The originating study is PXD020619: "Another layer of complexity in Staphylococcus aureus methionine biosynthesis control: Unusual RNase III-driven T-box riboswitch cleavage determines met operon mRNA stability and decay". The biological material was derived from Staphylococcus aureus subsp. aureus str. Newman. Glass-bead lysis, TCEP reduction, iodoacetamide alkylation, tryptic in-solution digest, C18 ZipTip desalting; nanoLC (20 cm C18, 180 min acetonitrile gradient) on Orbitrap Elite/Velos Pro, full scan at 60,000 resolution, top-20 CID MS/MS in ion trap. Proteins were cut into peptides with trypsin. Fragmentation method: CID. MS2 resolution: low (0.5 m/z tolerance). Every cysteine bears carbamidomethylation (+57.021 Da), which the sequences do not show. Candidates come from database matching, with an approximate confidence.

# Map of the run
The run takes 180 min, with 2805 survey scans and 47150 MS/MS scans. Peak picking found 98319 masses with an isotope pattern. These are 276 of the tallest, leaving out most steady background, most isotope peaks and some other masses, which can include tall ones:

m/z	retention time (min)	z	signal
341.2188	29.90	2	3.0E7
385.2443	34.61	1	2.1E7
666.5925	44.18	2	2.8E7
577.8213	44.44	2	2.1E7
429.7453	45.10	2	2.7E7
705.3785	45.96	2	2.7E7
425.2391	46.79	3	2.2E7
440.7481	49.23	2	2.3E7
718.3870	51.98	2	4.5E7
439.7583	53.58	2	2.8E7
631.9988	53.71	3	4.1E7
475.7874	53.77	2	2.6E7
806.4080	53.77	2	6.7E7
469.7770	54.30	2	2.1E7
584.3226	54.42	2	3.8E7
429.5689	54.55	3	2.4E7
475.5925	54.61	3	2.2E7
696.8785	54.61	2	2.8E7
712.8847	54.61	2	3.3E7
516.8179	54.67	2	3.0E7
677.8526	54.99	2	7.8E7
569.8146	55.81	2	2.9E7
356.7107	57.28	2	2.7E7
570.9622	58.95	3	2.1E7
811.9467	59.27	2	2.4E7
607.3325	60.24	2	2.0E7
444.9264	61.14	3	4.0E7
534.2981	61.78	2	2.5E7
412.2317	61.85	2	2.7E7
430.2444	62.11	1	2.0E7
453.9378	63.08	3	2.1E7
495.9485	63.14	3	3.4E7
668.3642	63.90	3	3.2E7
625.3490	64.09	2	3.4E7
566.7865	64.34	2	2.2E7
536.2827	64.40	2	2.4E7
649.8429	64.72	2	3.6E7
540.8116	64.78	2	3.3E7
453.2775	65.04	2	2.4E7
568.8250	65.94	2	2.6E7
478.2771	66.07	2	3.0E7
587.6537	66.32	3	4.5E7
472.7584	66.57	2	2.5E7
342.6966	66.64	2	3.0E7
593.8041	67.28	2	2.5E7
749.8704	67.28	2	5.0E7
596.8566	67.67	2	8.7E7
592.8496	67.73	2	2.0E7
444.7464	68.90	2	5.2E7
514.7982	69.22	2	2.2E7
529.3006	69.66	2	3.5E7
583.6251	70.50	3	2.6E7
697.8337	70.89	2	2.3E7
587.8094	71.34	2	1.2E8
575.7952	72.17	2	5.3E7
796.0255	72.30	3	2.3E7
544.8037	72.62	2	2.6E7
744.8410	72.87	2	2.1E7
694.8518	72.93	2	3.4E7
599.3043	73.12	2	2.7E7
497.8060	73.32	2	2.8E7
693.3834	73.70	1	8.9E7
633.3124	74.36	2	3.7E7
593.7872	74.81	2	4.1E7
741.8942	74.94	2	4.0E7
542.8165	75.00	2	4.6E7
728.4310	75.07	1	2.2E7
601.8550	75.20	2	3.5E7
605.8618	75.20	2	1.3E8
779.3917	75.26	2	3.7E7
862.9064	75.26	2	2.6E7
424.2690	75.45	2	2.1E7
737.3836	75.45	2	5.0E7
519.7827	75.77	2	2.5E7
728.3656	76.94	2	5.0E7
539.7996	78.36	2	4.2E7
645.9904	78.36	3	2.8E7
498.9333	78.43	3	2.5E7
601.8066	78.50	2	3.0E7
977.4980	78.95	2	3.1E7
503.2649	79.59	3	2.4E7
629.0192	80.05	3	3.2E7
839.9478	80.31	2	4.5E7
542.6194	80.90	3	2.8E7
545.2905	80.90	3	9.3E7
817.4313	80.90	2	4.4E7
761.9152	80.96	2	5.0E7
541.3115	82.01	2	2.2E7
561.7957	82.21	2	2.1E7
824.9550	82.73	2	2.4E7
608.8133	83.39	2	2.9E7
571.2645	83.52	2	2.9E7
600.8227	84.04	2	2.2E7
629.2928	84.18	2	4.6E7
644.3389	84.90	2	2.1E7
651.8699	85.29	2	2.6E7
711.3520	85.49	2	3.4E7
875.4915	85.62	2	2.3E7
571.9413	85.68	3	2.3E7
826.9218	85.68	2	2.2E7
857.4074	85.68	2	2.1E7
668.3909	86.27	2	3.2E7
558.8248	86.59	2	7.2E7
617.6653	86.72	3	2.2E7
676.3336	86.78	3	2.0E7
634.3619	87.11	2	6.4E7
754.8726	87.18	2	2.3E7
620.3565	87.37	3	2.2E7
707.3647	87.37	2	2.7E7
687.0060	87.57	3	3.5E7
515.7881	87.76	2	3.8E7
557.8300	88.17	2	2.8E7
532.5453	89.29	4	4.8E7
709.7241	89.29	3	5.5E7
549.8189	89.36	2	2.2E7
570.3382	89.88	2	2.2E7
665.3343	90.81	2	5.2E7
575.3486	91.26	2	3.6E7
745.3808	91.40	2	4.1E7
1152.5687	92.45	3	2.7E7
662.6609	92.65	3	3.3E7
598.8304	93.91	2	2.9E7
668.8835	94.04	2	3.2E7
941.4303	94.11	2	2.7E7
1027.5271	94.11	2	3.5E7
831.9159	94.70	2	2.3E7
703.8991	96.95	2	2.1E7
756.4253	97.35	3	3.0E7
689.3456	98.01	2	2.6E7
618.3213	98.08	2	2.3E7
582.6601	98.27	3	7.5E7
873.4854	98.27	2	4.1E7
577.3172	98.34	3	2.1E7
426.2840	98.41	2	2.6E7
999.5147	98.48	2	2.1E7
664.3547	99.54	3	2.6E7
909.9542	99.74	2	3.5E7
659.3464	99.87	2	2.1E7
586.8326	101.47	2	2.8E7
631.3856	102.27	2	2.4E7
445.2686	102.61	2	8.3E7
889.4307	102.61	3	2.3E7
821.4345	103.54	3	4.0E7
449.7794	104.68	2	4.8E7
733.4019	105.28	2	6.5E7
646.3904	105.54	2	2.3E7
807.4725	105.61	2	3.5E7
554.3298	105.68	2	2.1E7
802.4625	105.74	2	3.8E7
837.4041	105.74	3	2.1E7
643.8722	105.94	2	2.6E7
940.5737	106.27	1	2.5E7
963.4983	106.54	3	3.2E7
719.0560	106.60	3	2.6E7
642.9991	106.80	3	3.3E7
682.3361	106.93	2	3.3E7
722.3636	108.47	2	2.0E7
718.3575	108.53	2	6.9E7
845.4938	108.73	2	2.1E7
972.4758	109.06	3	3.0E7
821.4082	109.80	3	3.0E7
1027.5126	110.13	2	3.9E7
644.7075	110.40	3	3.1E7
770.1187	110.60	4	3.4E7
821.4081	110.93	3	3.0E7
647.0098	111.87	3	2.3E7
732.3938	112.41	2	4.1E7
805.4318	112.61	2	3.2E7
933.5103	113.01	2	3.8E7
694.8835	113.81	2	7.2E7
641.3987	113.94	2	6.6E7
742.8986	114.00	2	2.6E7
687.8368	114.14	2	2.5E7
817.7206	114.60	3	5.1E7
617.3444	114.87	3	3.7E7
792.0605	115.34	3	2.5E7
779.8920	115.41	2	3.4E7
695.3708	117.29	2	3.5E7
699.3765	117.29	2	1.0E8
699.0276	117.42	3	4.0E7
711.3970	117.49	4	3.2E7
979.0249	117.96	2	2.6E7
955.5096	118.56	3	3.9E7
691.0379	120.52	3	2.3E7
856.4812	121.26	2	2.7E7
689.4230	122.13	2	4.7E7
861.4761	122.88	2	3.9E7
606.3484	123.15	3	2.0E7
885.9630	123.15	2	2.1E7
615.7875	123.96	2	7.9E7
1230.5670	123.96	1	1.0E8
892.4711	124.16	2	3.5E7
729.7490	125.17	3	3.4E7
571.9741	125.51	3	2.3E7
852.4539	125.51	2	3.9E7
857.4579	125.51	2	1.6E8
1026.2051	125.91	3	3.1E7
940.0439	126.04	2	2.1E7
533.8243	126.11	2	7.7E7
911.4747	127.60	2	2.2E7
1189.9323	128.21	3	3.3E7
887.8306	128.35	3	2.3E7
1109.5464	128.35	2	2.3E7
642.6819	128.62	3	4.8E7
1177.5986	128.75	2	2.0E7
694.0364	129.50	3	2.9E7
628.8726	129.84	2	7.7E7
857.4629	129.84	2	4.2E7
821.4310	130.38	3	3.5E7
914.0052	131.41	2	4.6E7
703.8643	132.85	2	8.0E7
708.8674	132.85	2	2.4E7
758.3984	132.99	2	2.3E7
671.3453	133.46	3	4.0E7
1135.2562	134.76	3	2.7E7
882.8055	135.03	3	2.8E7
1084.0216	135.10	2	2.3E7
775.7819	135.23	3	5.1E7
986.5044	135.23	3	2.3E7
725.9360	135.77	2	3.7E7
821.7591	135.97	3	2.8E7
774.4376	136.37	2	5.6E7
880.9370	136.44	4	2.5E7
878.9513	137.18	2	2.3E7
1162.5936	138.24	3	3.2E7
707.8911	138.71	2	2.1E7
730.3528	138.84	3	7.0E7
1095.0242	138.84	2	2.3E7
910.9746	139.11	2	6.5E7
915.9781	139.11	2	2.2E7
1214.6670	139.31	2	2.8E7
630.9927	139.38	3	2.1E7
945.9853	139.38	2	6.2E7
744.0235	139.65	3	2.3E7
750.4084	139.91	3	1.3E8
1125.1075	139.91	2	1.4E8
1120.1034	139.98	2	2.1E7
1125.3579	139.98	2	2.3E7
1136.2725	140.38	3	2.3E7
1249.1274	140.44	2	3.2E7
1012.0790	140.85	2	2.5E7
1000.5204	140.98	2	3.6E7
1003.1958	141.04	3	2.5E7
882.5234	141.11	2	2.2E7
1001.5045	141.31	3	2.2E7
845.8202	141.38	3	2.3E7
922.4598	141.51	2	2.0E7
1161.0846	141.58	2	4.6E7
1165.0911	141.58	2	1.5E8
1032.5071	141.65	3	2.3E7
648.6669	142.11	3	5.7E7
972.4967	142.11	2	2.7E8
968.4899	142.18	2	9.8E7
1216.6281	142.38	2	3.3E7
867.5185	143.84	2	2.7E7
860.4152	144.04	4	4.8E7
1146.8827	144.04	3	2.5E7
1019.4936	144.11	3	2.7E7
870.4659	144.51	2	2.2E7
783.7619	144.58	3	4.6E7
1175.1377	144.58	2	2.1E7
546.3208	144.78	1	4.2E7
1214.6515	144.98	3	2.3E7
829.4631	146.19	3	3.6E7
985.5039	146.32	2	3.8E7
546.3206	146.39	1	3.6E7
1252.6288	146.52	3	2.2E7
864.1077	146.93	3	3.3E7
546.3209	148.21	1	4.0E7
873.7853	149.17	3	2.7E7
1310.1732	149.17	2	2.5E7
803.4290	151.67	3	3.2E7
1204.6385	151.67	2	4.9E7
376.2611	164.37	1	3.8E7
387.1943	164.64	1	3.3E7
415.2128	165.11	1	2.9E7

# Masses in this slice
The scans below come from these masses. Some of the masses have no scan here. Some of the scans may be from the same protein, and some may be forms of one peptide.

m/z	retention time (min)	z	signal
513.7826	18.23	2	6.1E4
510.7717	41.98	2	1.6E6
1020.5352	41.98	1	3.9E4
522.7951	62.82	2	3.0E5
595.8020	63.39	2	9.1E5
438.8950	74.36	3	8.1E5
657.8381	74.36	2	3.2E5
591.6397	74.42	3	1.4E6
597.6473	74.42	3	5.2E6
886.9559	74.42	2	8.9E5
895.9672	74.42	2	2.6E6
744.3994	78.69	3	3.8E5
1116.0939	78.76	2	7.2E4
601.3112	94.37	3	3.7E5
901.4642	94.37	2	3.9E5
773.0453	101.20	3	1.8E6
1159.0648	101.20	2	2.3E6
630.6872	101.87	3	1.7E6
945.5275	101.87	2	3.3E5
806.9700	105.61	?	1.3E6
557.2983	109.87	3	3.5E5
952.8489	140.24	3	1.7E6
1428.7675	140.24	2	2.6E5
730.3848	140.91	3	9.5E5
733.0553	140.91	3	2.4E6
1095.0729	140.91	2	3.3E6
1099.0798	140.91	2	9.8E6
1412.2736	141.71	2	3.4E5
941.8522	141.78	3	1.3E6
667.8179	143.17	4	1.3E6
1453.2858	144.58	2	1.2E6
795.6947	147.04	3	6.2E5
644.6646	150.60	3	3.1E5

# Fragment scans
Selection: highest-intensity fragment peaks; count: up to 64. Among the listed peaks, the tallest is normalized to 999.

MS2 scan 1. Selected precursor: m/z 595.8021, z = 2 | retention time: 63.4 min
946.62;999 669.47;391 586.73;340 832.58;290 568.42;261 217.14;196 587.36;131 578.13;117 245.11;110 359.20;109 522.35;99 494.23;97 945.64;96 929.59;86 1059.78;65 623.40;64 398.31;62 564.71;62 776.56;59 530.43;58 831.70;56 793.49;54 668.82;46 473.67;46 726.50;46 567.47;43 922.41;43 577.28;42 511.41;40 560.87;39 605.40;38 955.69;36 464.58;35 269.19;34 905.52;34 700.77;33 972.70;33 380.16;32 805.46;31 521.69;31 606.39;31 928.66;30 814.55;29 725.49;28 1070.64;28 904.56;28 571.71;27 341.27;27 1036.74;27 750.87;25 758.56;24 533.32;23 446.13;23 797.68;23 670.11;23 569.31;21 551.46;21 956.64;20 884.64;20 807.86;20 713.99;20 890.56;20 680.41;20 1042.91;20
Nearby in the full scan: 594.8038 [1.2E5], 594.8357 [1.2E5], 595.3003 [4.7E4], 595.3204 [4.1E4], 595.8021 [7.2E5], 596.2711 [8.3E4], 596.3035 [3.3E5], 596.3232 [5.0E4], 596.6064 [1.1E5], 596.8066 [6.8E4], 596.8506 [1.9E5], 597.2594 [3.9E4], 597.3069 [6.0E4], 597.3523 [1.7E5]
Peptide call: MLNYTGLENK[+8.0142] [almost certain, 99%]
Peaks accounted for:
- a2, 217.14
- b2, 245.11
- y2, 269.19
- b3-18, 341.27
- b3, 359.20
- y3, 398.31
- a4 or y4-17, 494.23
- y4, 511.41
- b4, 522.35
- y5-17, 551.46
- y5, 568.42
- y5 13C, 569.31
- precursor-18^2+, 586.73
- b5-18, 605.40
- b5, 623.40
- y6, 669.47
- b6, 680.41
- b7-17, 776.56
- b7, 793.49
- y7-18, 814.55
- y7, 832.58
- b8-18, 904.56
- b8-17, 905.52
- y8-18, 928.66
- y8-17, 929.59
- y8, 946.62
- y9, 1059.78

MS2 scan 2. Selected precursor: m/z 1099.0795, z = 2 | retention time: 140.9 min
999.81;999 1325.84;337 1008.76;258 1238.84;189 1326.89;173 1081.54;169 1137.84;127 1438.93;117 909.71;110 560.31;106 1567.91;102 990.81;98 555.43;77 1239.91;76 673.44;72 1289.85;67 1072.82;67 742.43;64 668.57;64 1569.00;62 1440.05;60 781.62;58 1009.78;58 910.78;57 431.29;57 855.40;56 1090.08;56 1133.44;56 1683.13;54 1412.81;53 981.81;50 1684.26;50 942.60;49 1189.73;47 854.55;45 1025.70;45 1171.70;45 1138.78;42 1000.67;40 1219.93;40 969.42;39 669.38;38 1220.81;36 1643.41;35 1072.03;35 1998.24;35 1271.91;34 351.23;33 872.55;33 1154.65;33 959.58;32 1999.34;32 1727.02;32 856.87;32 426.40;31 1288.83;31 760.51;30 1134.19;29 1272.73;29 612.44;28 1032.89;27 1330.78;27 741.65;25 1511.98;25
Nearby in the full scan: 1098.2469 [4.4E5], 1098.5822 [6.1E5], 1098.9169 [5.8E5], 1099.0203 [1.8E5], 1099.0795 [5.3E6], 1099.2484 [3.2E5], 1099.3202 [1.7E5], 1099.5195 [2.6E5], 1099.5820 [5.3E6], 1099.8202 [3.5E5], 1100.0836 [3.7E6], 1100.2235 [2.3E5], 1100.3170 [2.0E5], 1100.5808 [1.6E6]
Peptide call: QAPAFDELSTEVQILETGIK[+8.0142] [almost certain, 99%]
Peaks accounted for:
- b4-17, 351.23
- y4, 426.40
- y5, 555.43
- y10-18^2+, 560.31
- b6-18, 612.44
- y6, 668.57
- b7-17, 742.43
- y7, 781.62
- b8-18, 854.55
- b8-17, 855.40
- b8, 872.55
- y8, 909.71
- y8 13C, 910.78
- b9-17, 942.60
- b9, 959.58
- y9-18 or y18-18^2+, 990.81
- y18^2+, 999.81
- y9, 1008.76
- y9 13C, 1009.78
- y10, 1137.84
- y10 13C, 1138.78
- b11-18, 1171.70
- b11, 1189.73
- y11, 1238.84
- y11 13C, 1239.91
- b12, 1288.83
- y12, 1325.84
- y12 13C, 1326.89
- y13, 1438.93
- y13 13C, 1440.05
- b14-18, 1511.98
- y14, 1567.91
- y14 13C, 1569.00
- y15, 1683.13
- y15 13C, 1684.26
- y18, 1998.24
- y18 13C, 1999.34

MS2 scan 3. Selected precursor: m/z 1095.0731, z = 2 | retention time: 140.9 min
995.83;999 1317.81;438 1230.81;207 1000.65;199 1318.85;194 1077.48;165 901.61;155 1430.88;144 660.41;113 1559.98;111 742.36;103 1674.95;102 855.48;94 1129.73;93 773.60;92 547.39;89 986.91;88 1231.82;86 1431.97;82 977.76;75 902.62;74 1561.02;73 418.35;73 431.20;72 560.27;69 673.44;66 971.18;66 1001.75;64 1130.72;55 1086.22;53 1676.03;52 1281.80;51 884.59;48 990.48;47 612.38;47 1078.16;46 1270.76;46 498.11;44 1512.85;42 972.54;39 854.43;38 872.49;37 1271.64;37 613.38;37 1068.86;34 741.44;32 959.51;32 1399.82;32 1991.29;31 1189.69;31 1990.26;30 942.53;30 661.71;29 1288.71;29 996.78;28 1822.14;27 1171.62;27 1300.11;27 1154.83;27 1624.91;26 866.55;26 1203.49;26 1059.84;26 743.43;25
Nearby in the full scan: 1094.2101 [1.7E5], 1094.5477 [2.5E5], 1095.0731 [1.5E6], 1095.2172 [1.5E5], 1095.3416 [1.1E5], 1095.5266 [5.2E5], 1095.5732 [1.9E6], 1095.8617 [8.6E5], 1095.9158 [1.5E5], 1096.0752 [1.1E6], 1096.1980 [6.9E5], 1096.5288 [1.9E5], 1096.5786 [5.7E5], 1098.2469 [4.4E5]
Relative to scan 2, the neutral mass is about 8.01 Da lighter. The peaks in common include that scan's b8, b9, b11 and b12. Moved by the same mass: that scan's y4 to 418.35, y5 to 547.39, y6 to 660.41, y7 to 773.60, y8 to 901.61.
Peptide call: QAPAFDELSTEVQILETGIK [almost certain, 99%]
Peaks accounted for:
- y4, 418.35
- y5, 547.39
- b6-18, 612.38
- y6, 660.41
- b7-18, 741.44
- b7-17, 742.36
- b7-17 13C, 743.43
- y7, 773.60
- b8-18, 854.43
- b8-17, 855.48
- b8, 872.49
- y8-17, 884.59
- y8, 901.61
- y8 13C, 902.62
- b9-17, 942.53
- b9, 959.51
- y18^2+, 995.83
- y9, 1000.65
- y9 13C, 1001.75
- precursor-18^2+, 1086.22
- y10, 1129.73
- y10 13C, 1130.72
- b11-18, 1171.62
- b11, 1189.69
- y11, 1230.81
- y11 13C, 1231.82
- b12-18, 1270.76
- b12, 1288.71
- y12, 1317.81
- y12 13C, 1318.85
- b13-17, 1399.82
- y13, 1430.88
- y13 13C, 1431.97
- b14-17, 1512.85
- y14, 1559.98
- y14 13C, 1561.02
- b15-18, 1624.91
- y15, 1674.95
- y15 13C, 1676.03
- y16, 1822.14
- y18, 1990.26
- y18 13C, 1991.29

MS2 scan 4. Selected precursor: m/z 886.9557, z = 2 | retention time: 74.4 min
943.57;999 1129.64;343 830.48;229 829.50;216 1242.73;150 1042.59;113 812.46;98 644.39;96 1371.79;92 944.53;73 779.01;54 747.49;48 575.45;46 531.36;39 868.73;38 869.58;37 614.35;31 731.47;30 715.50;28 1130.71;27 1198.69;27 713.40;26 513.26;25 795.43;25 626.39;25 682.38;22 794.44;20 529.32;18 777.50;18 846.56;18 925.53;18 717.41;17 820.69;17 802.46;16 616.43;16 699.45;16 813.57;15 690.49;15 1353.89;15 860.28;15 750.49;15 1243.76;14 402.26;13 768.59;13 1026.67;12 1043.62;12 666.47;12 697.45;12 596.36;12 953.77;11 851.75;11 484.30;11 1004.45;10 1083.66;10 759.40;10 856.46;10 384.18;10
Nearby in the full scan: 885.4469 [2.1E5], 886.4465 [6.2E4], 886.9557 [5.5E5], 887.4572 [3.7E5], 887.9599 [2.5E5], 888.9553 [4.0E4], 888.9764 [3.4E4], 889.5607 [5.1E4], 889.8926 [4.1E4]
Peptide call: DTGKEISVPVGDETLGR [almost certain, 99%]
Peaks accounted for:
- b5-18, 513.26
- b5, 531.36
- y5, 575.45
- b6-18, 626.39
- b6, 644.39
- b7-18, 713.40
- b7, 731.47
- y7, 747.49
- y15^2+, 779.01
- b8-18, 812.46
- y8-17 or y16^2+, 829.50
- b8, 830.48
- y9, 943.57
- y9 13C, 944.53
- b10, 1026.67
- y10, 1042.59
- y10 13C, 1043.62
- b11, 1083.66
- y11, 1129.64
- y11 13C, 1130.71
- b12, 1198.69
- y12, 1242.73
- y12 13C, 1243.76
- y13, 1371.79

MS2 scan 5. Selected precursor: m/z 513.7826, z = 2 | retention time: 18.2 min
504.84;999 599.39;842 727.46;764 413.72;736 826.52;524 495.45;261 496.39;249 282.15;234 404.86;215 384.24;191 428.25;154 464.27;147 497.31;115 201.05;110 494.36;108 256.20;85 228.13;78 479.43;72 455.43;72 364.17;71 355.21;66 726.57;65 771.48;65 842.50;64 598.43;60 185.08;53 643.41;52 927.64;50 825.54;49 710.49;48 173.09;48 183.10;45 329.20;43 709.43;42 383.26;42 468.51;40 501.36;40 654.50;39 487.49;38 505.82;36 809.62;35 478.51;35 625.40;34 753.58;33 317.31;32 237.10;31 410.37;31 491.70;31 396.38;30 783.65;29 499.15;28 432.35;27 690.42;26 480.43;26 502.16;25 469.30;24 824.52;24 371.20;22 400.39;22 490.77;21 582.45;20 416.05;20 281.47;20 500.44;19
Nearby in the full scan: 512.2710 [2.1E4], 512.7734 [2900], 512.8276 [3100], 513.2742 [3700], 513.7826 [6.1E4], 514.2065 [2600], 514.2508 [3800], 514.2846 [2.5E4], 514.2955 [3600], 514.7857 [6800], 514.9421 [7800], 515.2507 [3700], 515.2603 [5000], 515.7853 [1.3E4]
Peptide call: VTVQSQQAR[+10.0083] [almost certain, 99%]
Peaks accounted for:
- b2-18, 183.10
- b2, 201.05
- y2, 256.20
- b3-18, 282.15
- y3, 384.24
- y7-18^2+, 404.86
- b4-18, 410.37
- y7^2+, 413.72
- b4, 428.25
- y8^2+, 464.27
- y4-18, 494.36
- precursor-18^2+, 504.84
- y5, 599.39
- b6-18, 625.40
- b6, 643.41
- y6-18, 709.43
- y6-17, 710.49
- y6, 727.46
- b7, 771.48
- b8-18, 824.52
- b8-17, 825.54
- y7, 826.52
- b8, 842.50
- y8, 927.64

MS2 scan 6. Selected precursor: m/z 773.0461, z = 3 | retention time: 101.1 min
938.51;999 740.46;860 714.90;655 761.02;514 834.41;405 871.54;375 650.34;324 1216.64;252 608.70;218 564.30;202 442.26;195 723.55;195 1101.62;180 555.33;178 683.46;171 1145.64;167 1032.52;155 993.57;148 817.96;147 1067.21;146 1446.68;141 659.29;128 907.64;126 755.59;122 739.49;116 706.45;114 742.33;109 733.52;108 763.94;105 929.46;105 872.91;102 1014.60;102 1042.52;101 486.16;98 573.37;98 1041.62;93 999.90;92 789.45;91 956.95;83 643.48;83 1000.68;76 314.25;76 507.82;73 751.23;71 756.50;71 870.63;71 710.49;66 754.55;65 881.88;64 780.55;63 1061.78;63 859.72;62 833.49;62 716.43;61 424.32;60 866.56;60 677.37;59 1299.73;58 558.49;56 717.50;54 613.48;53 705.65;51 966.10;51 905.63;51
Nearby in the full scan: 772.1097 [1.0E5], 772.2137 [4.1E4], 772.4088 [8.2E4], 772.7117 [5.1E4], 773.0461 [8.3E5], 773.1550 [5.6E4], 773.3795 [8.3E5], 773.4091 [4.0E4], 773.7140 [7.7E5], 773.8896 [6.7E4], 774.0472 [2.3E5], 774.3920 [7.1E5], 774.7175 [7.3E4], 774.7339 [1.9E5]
Peptide call: MPSAVGYQPTLATEMGQLQER[+10.0083] [almost certain, 99%]
Peaks accounted for:
- y2, 314.25
- y3-18, 424.32
- y3, 442.26
- b5, 486.16
- b10-18^2+, 507.82
- y4, 555.33
- b11-18^2+, 564.30
- b11^2+, 573.37
- b12^2+, 608.70
- y11^2+, 643.48
- b13-18^2+, 650.34
- b13^2+, 659.29
- y5, 683.46
- b7, 706.45
- b14-18^2+, 714.90
- y13-18^2+, 733.52
- y6, 740.46
- y13^2+, 742.33
- b15-18^2+, 780.55
- b15^2+, 789.45
- b16^2+, 817.96
- b8, 834.41
- y7, 871.54
- b17-18^2+, 872.91
- b17^2+, 881.88
- y16-18^2+, 907.64
- b18-18^2+, 929.46
- b18^2+, 938.51
- y17^2+, 966.10
- b19-18^2+, 993.57
- b10, 1032.52
- b20^2+, 1067.21
- y9, 1101.62
- b11, 1145.64
- b12, 1216.64
- b13-18, 1299.73
- b14, 1446.68

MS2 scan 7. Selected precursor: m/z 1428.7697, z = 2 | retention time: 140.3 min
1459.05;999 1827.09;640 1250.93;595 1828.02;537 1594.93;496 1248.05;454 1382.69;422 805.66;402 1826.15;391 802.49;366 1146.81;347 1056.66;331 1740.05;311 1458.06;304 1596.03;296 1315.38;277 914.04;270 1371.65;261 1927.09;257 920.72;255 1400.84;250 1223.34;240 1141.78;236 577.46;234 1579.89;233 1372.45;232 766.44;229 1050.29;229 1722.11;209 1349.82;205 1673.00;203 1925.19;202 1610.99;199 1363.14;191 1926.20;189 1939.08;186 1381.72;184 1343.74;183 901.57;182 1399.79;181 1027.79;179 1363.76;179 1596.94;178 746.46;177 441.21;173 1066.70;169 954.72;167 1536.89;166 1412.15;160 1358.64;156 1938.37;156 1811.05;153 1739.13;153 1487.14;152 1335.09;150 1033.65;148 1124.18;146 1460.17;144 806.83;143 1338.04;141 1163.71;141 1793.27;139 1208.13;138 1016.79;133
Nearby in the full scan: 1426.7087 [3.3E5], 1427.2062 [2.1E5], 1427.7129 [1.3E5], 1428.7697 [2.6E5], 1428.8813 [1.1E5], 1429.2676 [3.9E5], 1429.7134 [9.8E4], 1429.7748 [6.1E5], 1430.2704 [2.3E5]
Peptide call: DLESMGISVVSGSHPLTLLDNNPIIVK[+8.0142] [almost certain, 99%]
Peaks accounted for:
- y5, 577.46
- b7, 746.46
- y7, 805.66
- y7 13C, 806.83
- y8, 920.72
- y9-17, 1016.79
- y9, 1033.65
- y10, 1146.81
- y11, 1248.05
- b14-18, 1381.72
- b14, 1399.79
- y13, 1458.06
- y14, 1594.93
- y14 13C, 1596.03
- y16-17, 1722.11
- y16, 1739.13
- y17, 1826.15
- y18, 1925.19
- y18 13C, 1926.20

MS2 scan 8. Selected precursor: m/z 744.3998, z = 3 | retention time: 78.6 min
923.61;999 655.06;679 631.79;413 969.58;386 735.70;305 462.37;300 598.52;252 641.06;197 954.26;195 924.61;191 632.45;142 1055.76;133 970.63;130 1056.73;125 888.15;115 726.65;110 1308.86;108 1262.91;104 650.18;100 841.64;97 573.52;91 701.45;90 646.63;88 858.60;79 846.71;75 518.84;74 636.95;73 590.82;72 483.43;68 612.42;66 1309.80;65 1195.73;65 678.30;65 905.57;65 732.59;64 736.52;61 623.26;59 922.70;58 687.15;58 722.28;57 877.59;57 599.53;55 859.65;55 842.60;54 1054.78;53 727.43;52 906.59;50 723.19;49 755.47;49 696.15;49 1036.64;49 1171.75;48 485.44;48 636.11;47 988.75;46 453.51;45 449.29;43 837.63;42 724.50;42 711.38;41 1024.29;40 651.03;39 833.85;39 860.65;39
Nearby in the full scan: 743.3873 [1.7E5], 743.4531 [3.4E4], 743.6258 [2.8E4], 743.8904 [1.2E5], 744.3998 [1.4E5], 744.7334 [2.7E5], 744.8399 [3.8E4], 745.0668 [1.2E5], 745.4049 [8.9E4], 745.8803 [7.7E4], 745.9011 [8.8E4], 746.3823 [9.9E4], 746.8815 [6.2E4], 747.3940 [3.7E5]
Peptide call: TNHIVLYQPEIPANTGNIAR[+10.0083] [almost certain, 99%]
Peaks accounted for:
- b4-17, 449.29
- y9^2+, 462.37
- y4, 483.43
- b10^2+, 598.52
- y12^2+, 631.79
- b11^2+, 655.06
- y13^2+, 696.15
- y7, 755.47
- b7, 841.64
- b7 13C, 842.60
- b15^2+, 846.71
- y9-18, 905.57
- y9, 923.61
- y9 13C, 924.61
- b8, 969.58
- b8 13C, 970.63
- b18^2+, 988.75
- b19^2+, 1024.29
- y10, 1036.64
- b10, 1195.73
- y12, 1262.91
- b11, 1308.86
- b11 13C, 1309.80

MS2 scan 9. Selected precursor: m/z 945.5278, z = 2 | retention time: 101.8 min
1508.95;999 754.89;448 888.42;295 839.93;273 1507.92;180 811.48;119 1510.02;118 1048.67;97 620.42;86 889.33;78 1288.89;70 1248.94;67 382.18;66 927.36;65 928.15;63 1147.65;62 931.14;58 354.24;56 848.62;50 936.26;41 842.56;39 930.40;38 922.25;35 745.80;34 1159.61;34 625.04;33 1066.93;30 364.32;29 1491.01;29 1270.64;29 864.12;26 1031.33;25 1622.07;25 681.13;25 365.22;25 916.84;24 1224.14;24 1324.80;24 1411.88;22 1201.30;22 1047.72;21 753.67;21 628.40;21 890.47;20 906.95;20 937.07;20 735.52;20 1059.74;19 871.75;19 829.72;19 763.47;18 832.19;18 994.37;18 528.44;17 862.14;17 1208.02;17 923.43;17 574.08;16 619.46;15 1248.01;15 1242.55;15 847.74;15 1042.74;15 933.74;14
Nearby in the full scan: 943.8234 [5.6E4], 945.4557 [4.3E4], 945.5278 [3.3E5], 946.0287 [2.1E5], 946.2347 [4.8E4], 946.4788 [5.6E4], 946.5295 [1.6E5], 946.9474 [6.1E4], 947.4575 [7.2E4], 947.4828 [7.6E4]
Peptide call: NPGIPYTVSIIDEAVK[+8.0142]R[+10.0083] [almost certain, 99%]
Peaks accounted for:
- a4, 354.24
- b4-18, 364.32
- b4, 382.18
- y5, 620.42
- y11^2+, 625.04
- y6, 735.52
- y13^2+, 754.89
- y14^2+, 811.48
- y15^2+, 839.93
- b8, 842.56
- y7, 848.62
- y16^2+, 888.42
- y9, 1048.67
- y10, 1147.65
- y11, 1248.94
- b12, 1270.64
- y12, 1411.88
- y13-18, 1491.01
- y13, 1508.95
- y13 13C, 1510.02
- y14, 1622.07

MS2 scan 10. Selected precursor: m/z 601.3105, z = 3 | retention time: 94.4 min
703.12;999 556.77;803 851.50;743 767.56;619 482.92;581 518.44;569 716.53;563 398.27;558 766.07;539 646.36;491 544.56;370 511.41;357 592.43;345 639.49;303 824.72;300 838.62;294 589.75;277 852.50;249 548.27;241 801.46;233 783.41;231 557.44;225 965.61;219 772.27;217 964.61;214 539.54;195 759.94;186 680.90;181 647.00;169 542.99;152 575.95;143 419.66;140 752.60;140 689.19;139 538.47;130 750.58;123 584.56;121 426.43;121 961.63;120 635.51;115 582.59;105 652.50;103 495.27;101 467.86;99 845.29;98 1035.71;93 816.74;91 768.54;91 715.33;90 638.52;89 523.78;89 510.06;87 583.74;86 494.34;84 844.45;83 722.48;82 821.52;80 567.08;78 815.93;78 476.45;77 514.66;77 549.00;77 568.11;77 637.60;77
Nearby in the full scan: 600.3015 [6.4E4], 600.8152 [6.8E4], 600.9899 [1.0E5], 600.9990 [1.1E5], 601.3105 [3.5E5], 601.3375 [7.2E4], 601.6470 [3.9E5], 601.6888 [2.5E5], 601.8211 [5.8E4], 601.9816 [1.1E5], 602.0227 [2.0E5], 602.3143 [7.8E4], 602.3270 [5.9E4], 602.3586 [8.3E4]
Peptide call: HNLEIDELAQQLNEK[+8.0142] [almost certain, 99%]
Peaks accounted for:
- y3, 398.27
- b7^2+, 426.43
- b8^2+, 482.92
- b4, 494.34
- y4, 511.41
- b9^2+, 518.44
- b10^2+, 582.59
- b11-18^2+, 637.60
- y5, 639.49
- b11^2+, 646.36
- b12^2+, 703.12
- b6, 722.48
- b13^2+, 759.94
- y6, 767.56
- y6 13C, 768.54
- y7-17, 821.52
- b14^2+, 824.72
- y7, 838.62
- b7, 851.50
- b7 13C, 852.50
- b8, 964.61
- b9, 1035.71

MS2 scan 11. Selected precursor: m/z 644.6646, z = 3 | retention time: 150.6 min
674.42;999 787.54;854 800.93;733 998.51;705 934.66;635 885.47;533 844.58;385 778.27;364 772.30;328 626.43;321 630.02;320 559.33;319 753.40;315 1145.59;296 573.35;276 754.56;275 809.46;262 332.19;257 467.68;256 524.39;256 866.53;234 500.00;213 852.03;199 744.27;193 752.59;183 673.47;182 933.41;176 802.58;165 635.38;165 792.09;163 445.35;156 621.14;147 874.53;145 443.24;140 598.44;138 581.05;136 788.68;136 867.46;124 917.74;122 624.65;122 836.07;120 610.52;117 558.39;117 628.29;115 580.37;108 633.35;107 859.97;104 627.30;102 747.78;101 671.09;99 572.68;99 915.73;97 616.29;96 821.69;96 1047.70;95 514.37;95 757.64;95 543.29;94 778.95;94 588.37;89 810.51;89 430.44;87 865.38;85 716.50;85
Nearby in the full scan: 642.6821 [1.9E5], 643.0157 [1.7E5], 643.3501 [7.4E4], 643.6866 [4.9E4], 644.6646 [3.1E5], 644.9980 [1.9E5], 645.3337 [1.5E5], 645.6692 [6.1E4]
Peptide call: DEQGQDVLLFIDNIFR[+10.0083] [almost certain, 99%]
Peaks accounted for:
- y2, 332.19
- b8^2+, 443.24
- y3, 445.35
- b9^2+, 500.00
- y8^2+, 524.39
- b5, 558.39
- y4, 559.33
- b10^2+, 573.35
- y9^2+, 581.05
- b11^2+, 630.02
- y5, 674.42
- b7, 772.30
- y6, 787.54
- y6 13C, 788.68
- b14-18^2+, 792.09
- b14^2+, 800.93
- y14^2+, 844.58
- b15^2+, 874.53
- b8, 885.47
- y7, 934.66
- b9, 998.51
- y8, 1047.70
- b10, 1145.59

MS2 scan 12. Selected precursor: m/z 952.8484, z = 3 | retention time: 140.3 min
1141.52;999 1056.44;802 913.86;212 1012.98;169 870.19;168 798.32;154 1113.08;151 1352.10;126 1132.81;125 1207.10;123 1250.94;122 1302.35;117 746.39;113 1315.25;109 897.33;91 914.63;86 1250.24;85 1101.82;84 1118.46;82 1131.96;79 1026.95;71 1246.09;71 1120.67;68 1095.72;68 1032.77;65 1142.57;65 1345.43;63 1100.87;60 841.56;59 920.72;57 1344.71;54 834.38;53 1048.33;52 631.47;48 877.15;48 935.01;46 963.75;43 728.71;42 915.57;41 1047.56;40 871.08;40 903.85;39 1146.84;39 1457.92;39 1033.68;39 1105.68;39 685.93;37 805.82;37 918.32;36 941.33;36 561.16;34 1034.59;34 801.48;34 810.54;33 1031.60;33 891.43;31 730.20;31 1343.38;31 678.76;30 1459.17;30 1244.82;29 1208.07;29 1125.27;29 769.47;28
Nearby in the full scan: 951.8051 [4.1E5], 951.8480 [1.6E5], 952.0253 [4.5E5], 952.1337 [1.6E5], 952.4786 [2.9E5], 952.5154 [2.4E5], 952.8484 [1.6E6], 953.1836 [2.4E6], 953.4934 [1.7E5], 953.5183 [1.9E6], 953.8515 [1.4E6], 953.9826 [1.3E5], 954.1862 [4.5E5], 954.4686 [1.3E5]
Same neutral mass as scan 7, at another charge and at about the same time. The peaks in common include that scan's b7, y8, y10 and y13.
Peptide call: DLESMGISVVSGSHPLTLLDNNPIIVK[+8.0142] [almost certain, 99%]
Peaks accounted for:
- b7, 746.39
- y14^2+, 798.32
- y15^2+, 841.56
- y16^2+, 870.19
- y17^2+, 913.86
- y8, 920.72
- y19^2+, 1012.98
- b10, 1031.60
- y20^2+, 1056.44
- y21^2+, 1113.08
- b11, 1118.46
- y22^2+, 1141.52
- y10, 1146.84
- y23^2+, 1207.10
- y24^2+, 1250.24
- b25^2+, 1302.35
- b26^2+, 1352.10
- y13, 1457.92

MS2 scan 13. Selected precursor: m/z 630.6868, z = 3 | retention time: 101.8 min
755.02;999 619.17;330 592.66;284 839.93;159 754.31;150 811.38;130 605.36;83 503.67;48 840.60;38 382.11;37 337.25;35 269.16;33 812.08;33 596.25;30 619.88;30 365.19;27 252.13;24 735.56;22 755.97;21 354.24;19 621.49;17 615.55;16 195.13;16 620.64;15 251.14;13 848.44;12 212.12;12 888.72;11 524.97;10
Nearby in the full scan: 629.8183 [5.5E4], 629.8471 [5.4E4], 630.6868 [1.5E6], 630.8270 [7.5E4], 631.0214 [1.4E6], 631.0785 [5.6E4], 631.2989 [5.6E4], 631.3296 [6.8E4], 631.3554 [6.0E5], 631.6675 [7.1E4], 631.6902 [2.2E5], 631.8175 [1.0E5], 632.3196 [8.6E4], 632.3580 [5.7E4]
The same neutral mass as scan 9, at another charge and at about the same time. The peaks in common include that scan's b4, y6, y13^2+, y14^2+ and y15^2+.
Peptide call: NPGIPYTVSIIDEAVK[+8.0142]R[+10.0083] [almost certain, 99%]
Peaks accounted for:
- b3-17, 252.13
- b3, 269.16
- b4-17, 365.19
- b4, 382.11
- y16^3+, 592.66
- y6, 735.56
- y13^2+, 755.02
- y14^2+, 811.38
- y15^2+, 839.93

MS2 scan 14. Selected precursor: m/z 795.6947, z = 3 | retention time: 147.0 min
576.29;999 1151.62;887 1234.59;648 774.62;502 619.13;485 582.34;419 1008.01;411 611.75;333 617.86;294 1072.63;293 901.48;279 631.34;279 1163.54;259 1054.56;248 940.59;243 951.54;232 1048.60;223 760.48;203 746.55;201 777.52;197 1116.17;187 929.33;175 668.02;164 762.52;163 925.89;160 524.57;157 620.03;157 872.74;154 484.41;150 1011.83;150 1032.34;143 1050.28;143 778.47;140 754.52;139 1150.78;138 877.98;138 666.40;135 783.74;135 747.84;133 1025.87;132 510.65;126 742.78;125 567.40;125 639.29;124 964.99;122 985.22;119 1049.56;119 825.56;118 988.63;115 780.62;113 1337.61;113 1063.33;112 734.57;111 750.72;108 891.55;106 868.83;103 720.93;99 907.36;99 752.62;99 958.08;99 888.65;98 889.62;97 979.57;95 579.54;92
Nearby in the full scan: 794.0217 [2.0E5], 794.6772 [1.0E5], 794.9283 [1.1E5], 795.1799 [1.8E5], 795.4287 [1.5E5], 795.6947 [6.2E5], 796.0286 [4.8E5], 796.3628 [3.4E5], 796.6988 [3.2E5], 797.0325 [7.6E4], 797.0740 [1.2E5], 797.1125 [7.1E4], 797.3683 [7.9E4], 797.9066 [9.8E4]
Peptide call: DAMHLADFFDAPYEMFLESK[+8.0142] [almost certain, 99%]
Peaks accounted for:
- y4, 484.41
- y9^2+, 576.29
- b10^2+, 582.34
- y10^2+, 611.75
- b11^2+, 617.86
- y5, 631.34
- b6, 639.29
- b12^2+, 666.40
- b13^2+, 747.84
- y6, 762.52
- b15^2+, 877.98
- y7, 891.55
- b8, 901.48
- b16^2+, 951.54
- b17^2+, 1008.01
- b9, 1048.60
- b9 13C, 1049.56
- y8, 1054.56
- b18^2+, 1072.63
- b19^2+, 1116.17
- y9, 1151.62
- b10, 1163.54
- b11, 1234.59
- y11, 1337.61

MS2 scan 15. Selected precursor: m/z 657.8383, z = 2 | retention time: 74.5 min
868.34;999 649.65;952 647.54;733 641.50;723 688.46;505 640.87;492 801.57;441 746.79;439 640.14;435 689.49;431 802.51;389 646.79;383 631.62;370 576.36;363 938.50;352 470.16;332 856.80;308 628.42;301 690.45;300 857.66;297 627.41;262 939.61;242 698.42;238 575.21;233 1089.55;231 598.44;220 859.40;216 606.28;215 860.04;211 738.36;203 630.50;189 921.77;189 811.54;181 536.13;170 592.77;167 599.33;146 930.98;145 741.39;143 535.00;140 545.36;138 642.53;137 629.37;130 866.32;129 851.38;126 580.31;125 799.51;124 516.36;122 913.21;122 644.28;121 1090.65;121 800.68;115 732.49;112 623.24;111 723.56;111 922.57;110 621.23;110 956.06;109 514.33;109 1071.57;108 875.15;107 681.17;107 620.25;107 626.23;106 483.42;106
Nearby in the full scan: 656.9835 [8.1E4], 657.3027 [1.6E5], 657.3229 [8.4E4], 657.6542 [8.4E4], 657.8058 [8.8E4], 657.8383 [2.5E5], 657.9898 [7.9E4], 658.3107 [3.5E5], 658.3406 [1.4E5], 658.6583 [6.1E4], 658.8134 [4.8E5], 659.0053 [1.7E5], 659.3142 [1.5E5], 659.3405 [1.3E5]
Peptide call: MNMHILYNLR[+10.0083] [almost certain, 99%]
Peaks accounted for:
- y7^2+, 470.16
- b4, 514.33
- y4, 575.21
- b5, 627.41
- y5, 688.46
- y6, 801.57
- y7, 938.50
- y7 13C, 939.61

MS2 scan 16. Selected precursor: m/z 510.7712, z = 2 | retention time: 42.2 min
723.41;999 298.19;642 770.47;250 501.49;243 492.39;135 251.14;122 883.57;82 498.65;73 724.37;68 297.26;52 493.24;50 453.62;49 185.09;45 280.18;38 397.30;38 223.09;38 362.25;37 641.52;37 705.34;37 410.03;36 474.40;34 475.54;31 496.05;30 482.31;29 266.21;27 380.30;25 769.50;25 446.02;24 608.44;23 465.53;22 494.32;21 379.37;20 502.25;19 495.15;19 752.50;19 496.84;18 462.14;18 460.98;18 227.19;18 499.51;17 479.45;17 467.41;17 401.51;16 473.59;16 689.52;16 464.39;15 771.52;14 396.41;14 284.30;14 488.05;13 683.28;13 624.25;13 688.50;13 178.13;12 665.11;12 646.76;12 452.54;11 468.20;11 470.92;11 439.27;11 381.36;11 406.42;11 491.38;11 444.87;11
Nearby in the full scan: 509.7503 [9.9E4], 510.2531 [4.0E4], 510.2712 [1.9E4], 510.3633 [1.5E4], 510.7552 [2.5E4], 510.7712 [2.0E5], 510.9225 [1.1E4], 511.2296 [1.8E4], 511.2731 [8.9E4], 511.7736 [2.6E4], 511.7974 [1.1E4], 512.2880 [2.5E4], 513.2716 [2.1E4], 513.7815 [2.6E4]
Peptide call: HLEEVDIR[+10.0083] [almost certain, 99%]
Peaks accounted for:
- y1, 185.09
- a2, 223.09
- b2, 251.14
- y2-18, 280.18
- y2, 298.19
- b3-18, 362.25
- b3, 380.30
- precursor-18^2+, 501.49
- b5, 608.44
- y5, 641.52
- b6-18, 705.34
- b6, 723.41
- b6 13C, 724.37
- y6, 770.47
- y6 13C, 771.52
- y7, 883.57

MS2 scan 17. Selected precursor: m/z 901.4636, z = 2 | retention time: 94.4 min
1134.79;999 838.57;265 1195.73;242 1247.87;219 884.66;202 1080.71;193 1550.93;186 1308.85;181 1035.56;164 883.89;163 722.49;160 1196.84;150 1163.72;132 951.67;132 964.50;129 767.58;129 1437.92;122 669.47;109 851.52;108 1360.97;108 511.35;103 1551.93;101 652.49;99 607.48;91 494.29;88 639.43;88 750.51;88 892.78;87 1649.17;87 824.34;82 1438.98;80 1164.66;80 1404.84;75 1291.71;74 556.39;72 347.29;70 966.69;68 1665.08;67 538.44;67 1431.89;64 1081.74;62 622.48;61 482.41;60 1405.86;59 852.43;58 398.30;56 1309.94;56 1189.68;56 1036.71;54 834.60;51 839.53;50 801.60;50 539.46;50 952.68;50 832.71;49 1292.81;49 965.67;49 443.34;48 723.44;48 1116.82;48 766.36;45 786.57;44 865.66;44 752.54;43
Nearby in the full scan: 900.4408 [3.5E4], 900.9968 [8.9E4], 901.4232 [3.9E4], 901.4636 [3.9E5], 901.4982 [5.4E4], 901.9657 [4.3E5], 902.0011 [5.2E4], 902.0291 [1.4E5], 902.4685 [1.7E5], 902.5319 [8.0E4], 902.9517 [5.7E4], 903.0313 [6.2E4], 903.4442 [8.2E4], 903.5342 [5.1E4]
The same neutral mass as scan 10, at another charge and at about the same time. The peaks in common include scan 10's b7, b8, b9, y3, y4, y5, y6 and y7.
Peptide call: HNLEIDELAQQLNEK[+8.0142] [almost certain, 99%]
Peaks accounted for:
- b3-18, 347.29
- y3, 398.30
- b4, 494.29
- y4, 511.35
- b5, 607.48
- y5-17, 622.48
- y5, 639.43
- b6, 722.49
- b6 13C, 723.44
- y6-17, 750.51
- y6, 767.58
- b7-17, 834.60
- y7, 838.57
- y7 13C, 839.53
- b7, 851.52
- b7 13C, 852.43
- precursor-18^2+, 892.78
- y8, 951.67
- y8 13C, 952.68
- b8, 964.50
- b8 13C, 965.67
- b9, 1035.56
- b9 13C, 1036.71
- y9, 1080.71
- y9 13C, 1081.74
- b10, 1163.72
- b10 13C, 1164.66
- y10, 1195.73
- y10 13C, 1196.84
- b11, 1291.71
- b11 13C, 1292.81
- y11, 1308.85
- y11 13C, 1309.94
- b12, 1404.84
- b12 13C, 1405.86
- y12, 1437.92
- y12 13C, 1438.98
- y13, 1550.93
- y13 13C, 1551.93
- y14, 1665.08

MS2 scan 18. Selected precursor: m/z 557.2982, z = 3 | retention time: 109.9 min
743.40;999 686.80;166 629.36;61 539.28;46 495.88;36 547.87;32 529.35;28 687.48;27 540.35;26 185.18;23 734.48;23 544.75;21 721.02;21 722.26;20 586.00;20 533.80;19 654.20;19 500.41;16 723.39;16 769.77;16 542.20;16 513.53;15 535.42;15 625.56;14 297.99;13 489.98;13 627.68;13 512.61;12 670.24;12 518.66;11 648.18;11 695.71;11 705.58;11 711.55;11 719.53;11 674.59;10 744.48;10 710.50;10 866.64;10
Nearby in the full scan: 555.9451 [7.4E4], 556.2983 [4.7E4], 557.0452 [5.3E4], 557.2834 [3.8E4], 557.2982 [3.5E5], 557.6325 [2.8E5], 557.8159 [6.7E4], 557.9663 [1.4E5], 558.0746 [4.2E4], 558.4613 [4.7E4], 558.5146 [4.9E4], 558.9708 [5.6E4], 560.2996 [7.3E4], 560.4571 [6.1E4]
Peptide call: AIIDSLTTFSGIEHR[+10.0083] [highly likely, 90%]
Peaks accounted for:
- y9^2+, 529.35
- b11-18^2+, 544.75
- y11^2+, 629.36
- y12^2+, 686.80
- y13^2+ or b14^2+, 743.40

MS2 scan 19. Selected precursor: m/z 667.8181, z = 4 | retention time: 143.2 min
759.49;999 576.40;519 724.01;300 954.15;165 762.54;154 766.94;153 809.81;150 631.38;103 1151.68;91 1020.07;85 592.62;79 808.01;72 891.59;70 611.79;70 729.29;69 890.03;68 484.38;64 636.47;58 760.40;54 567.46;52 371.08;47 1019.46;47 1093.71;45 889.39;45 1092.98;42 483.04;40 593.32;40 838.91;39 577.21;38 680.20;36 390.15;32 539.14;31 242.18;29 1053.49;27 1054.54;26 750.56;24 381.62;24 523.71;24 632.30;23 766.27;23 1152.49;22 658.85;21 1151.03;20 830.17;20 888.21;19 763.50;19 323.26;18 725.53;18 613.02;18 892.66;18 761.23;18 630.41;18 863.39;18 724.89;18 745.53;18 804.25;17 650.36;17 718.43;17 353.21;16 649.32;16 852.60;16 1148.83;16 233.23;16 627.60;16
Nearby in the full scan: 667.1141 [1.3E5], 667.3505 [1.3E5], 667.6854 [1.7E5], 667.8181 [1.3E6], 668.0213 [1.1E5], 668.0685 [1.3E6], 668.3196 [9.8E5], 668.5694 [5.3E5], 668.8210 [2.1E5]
Compared with scan 14, the neutral mass is about 283.18 Da heavier. Recurring here: that scan's y4, y5, y6, y7, y9 and y9^2+. Moved by the same mass, divided by the ion's charge: that scan's b10^2+ to 724.01 (b12^2+ here), b11^2+ to 759.49 (b13^2+ here).
Peptide call: FK[+8.0142]DAMHLADFFDAPYEMFLESK[+8.0142] [almost certain, 99%]
Peaks accounted for:
- y2, 242.18
- y4, 484.38
- y9^2+, 576.40
- y5, 631.38
- y5 13C, 632.30
- b12^2+, 724.01
- b13^2+, 759.49
- y6, 762.54
- y6 13C, 763.50
- b19^3+, 766.94
- b20^3+, 809.81
- y7, 891.59
- y7 13C, 892.66
- b16^2+, 954.15
- y9, 1151.68
- y9 13C, 1152.49

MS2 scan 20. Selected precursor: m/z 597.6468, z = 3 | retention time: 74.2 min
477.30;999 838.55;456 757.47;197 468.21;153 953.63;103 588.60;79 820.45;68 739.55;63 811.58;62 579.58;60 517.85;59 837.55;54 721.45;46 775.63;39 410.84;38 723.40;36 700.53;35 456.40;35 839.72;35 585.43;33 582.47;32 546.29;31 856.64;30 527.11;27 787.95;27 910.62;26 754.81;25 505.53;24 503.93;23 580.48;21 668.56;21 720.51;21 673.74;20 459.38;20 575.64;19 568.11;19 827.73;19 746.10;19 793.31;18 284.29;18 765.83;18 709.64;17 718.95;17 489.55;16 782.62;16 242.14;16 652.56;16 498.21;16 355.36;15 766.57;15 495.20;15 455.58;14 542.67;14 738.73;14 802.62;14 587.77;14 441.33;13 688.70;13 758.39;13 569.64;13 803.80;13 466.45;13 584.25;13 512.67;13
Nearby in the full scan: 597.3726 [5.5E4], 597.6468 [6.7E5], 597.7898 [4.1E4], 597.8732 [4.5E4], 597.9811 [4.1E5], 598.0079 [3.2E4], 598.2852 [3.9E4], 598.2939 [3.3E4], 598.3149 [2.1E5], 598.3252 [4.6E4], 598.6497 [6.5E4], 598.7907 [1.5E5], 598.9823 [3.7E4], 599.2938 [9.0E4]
Peptide call: DTGK[+8.0142]EISVPVGDETLGR[+10.0083] [almost certain, 99%]
Peaks accounted for:
- b8-18^2+, 410.84
- y4, 456.40
- b9^2+ or y9-18^2+, 468.21
- y9^2+, 477.30
- y10^2+, 527.11
- y5, 585.43
- b13^2+, 668.56
- y6, 700.53
- b7-18, 721.45
- y7, 757.47
- y7 13C, 758.39
- b15^2+, 775.63
- y15^2+, 787.95
- b8 or y16^2+, 838.55
- y8, 856.64
- y9, 953.63

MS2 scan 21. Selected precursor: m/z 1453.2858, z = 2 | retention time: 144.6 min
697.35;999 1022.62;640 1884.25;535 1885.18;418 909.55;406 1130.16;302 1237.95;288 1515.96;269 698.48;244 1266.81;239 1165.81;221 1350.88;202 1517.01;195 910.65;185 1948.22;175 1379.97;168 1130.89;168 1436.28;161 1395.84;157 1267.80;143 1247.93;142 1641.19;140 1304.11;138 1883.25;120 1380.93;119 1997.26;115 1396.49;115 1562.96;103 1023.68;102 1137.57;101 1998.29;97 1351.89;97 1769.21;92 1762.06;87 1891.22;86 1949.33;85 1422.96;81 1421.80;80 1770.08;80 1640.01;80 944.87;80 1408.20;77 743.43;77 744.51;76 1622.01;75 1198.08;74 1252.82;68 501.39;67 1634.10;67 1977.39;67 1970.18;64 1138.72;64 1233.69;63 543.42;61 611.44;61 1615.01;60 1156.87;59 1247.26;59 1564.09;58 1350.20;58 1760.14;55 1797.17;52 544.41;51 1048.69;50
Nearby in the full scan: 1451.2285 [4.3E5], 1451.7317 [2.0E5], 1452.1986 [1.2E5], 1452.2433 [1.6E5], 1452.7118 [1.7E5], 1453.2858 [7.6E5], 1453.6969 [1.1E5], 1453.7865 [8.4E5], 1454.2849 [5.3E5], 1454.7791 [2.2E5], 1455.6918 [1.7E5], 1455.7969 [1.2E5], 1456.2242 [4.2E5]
Peptide call: DIAIYAPLTGEFVK[+8.0142]IEDIPDPVFAQK[+8.0142] [almost certain, 99%]
Peaks accounted for:
- y4, 501.39
- y6, 697.35
- y6 13C, 698.48
- y8, 909.55
- y8 13C, 910.65
- y9, 1022.62
- y9 13C, 1023.68
- y20^2+, 1130.16
- y10, 1137.57
- y10 13C, 1138.72
- y21-18^2+, 1156.87
- y21^2+, 1165.81
- y22^2+, 1247.26
- y11, 1266.81
- y11 13C, 1267.80
- y23^2+, 1304.11
- y12, 1379.97
- y12 13C, 1380.93
- y25^2+, 1395.84
- y13, 1515.96
- y13 13C, 1517.01
- y14, 1615.01
- b15-18, 1622.01
- b15, 1640.01
- y15, 1762.06
- b16, 1769.21
- b16 13C, 1770.08
- b17, 1884.25
- b17 13C, 1885.18
- y16, 1891.22
- y17, 1948.22
- y17 13C, 1949.33
- b18, 1997.26
- b18 13C, 1998.29

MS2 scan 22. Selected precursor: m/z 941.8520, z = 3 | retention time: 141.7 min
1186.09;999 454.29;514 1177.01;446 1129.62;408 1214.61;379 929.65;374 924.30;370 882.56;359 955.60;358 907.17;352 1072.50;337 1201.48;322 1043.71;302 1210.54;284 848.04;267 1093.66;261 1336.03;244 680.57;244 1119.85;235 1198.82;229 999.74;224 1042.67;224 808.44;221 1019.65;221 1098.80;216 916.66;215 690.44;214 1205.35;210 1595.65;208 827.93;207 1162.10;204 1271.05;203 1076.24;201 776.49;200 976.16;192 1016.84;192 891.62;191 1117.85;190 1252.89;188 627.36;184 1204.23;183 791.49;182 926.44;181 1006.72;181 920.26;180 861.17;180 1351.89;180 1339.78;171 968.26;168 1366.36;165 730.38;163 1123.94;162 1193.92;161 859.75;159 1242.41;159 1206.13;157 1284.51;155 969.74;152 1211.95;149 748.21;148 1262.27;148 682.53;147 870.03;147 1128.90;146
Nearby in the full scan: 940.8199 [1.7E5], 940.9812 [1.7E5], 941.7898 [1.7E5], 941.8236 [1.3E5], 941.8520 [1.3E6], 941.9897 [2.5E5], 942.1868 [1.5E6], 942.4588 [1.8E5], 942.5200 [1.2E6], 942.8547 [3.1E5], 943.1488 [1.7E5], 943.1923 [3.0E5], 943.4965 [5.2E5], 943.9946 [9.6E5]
Peptide call: VAQEVK[+8.0142]PTDYLVTELSSFQLLGIEK[+8.0142] [almost certain, 99%]
Peaks accounted for:
- y4, 454.29
- y6, 680.57
- b14^2+ or y7-17, 791.49
- y7, 808.44
- b15^2+, 848.04
- b16-18^2+, 882.56
- b16^2+, 891.62
- y16^2+, 924.30
- y8, 955.60
- b18-18^2+, 999.74
- y9, 1042.67
- b19^2+, 1072.50
- y10, 1129.62
- b21^2+, 1186.09
- y21^2+, 1198.82
- b22-18^2+, 1205.35
- b22^2+, 1214.61
- b23^2+, 1271.05
- b12, 1351.89

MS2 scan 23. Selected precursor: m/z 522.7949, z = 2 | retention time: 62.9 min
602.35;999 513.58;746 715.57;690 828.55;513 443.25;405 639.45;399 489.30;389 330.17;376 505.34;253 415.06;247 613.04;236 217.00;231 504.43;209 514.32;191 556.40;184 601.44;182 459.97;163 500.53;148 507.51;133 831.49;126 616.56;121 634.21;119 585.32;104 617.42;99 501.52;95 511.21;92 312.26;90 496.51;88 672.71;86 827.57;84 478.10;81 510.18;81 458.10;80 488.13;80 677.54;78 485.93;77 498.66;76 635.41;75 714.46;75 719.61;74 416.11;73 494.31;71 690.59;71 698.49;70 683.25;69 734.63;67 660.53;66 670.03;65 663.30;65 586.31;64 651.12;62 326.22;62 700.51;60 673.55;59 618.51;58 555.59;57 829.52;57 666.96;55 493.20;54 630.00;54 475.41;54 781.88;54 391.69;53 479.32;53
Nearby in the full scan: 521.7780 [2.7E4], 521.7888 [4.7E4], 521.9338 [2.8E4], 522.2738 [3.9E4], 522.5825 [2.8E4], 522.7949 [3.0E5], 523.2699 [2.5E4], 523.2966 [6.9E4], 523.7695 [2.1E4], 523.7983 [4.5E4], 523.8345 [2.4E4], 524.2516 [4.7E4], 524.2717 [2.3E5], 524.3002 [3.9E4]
Peptide call: SELIIYNGK[+8.0142] [almost certain, 99%]
Peaks accounted for:
- b2, 217.00
- b3-18, 312.26
- y3, 326.22
- b3, 330.17
- y7^2+, 415.06
- b4, 443.25
- y4, 489.30
- precursor-18^2+, 513.58
- b5, 556.40
- y5-17, 585.32
- y5, 602.35
- y6-17, 698.49
- y6, 715.57
- y7, 828.55
- y7 13C, 829.52

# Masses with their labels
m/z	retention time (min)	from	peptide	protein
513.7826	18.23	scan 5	VTVQSQQAR[+10.0083]	nagA
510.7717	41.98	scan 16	HLEEVDIR[+10.0083]	Uncharacterized protein (A0A0H3K6X7)
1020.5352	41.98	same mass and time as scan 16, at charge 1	HLEEVDIR[+10.0083]	Uncharacterized protein (A0A0H3K6X7)
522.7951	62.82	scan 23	SELIIYNGK[+8.0142]	nagA
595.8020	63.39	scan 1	MLNYTGLENK[+8.0142]	murD
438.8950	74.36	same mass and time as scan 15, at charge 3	MNMHILYNLR[+10.0083]	Uncharacterized protein (A0A0H3K6X7)
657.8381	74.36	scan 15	MNMHILYNLR[+10.0083]	Uncharacterized protein (A0A0H3K6X7)
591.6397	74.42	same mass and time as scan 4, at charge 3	DTGKEISVPVGDETLGR	atpD
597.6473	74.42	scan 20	DTGK[+8.0142]EISVPVGDETLGR[+10.0083]	atpD
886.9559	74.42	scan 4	DTGKEISVPVGDETLGR	atpD
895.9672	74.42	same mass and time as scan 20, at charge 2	DTGK[+8.0142]EISVPVGDETLGR[+10.0083]	atpD
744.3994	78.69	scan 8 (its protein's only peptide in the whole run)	TNHIVLYQPEIPANTGNIAR[+10.0083]	Putative tRNA (cytidine(34)-2'-O)-methyltransferase (A0A0H3K911) (rests on one peptide)
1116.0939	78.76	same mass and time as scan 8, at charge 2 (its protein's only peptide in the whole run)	TNHIVLYQPEIPANTGNIAR[+10.0083]	Putative tRNA (cytidine(34)-2'-O)-methyltransferase (A0A0H3K911) (rests on one peptide)
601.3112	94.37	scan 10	HNLEIDELAQQLNEK[+8.0142]	Uncharacterized protein (A0A0H3K6X7)
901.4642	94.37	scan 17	HNLEIDELAQQLNEK[+8.0142]	Uncharacterized protein (A0A0H3K6X7)
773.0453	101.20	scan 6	MPSAVGYQPTLATEMGQLQER[+10.0083]	atpD
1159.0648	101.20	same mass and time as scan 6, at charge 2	MPSAVGYQPTLATEMGQLQER[+10.0083]	atpD
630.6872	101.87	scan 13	NPGIPYTVSIIDEAVK[+8.0142]R[+10.0083]	murD
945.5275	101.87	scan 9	NPGIPYTVSIIDEAVK[+8.0142]R[+10.0083]	murD
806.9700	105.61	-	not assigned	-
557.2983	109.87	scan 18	AIIDSLTTFSGIEHR[+10.0083]	murD
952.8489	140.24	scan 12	DLESMGISVVSGSHPLTLLDNNPIIVK[+8.0142]	murD
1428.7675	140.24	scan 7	DLESMGISVVSGSHPLTLLDNNPIIVK[+8.0142]	murD
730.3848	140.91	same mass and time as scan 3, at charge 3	QAPAFDELSTEVQILETGIK	atpD
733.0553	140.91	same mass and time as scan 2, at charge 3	QAPAFDELSTEVQILETGIK[+8.0142]	atpD
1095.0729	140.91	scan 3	QAPAFDELSTEVQILETGIK	atpD
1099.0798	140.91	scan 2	QAPAFDELSTEVQILETGIK[+8.0142]	atpD
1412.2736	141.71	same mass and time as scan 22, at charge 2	VAQEVK[+8.0142]PTDYLVTELSSFQLLGIEK[+8.0142]	murD
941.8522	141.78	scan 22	VAQEVK[+8.0142]PTDYLVTELSSFQLLGIEK[+8.0142]	murD
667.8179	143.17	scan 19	FK[+8.0142]DAMHLADFFDAPYEMFLESK[+8.0142]	Uncharacterized protein (A0A0H3K6X7)
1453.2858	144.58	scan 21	DIAIYAPLTGEFVK[+8.0142]IEDIPDPVFAQK[+8.0142]	crr
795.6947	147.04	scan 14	DAMHLADFFDAPYEMFLESK[+8.0142]	Uncharacterized protein (A0A0H3K6X7)
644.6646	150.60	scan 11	DEQGQDVLLFIDNIFR[+10.0083]	atpD

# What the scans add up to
- Scans 1, 7, 9, 12, 13, 18 and 22: 5 peptides of UDP-N-acetylmuramoylalanine--D-glutamate ligase (murD, A6QG83). These scans cover residues 1-10, 51-94, 153-177 and 297-311 of its 449 residues.
- Scans 2, 3, 4, 6, 11 and 20: 4 peptides of ATP synthase subunit beta (atpD, A6QIU7). These scans cover residues 75-91, 118-137, 238-253 and 268-288 of its 470 residues.
- Scans 5 and 23: 2 peptides of N-acetylglucosamine-6-phosphate deacetylase (nagA, A0A0H3K7G5). These scans cover residues 2-10 and 303-311 of its 393 residues.
- Scans 10, 14, 15, 16, 17 and 19: 5 peptides of Uncharacterized protein (NWMN_0365, A0A0H3K6X7). These scans cover residues 1-10, 13-27, 49-70 and 77-84 of its 87 residues.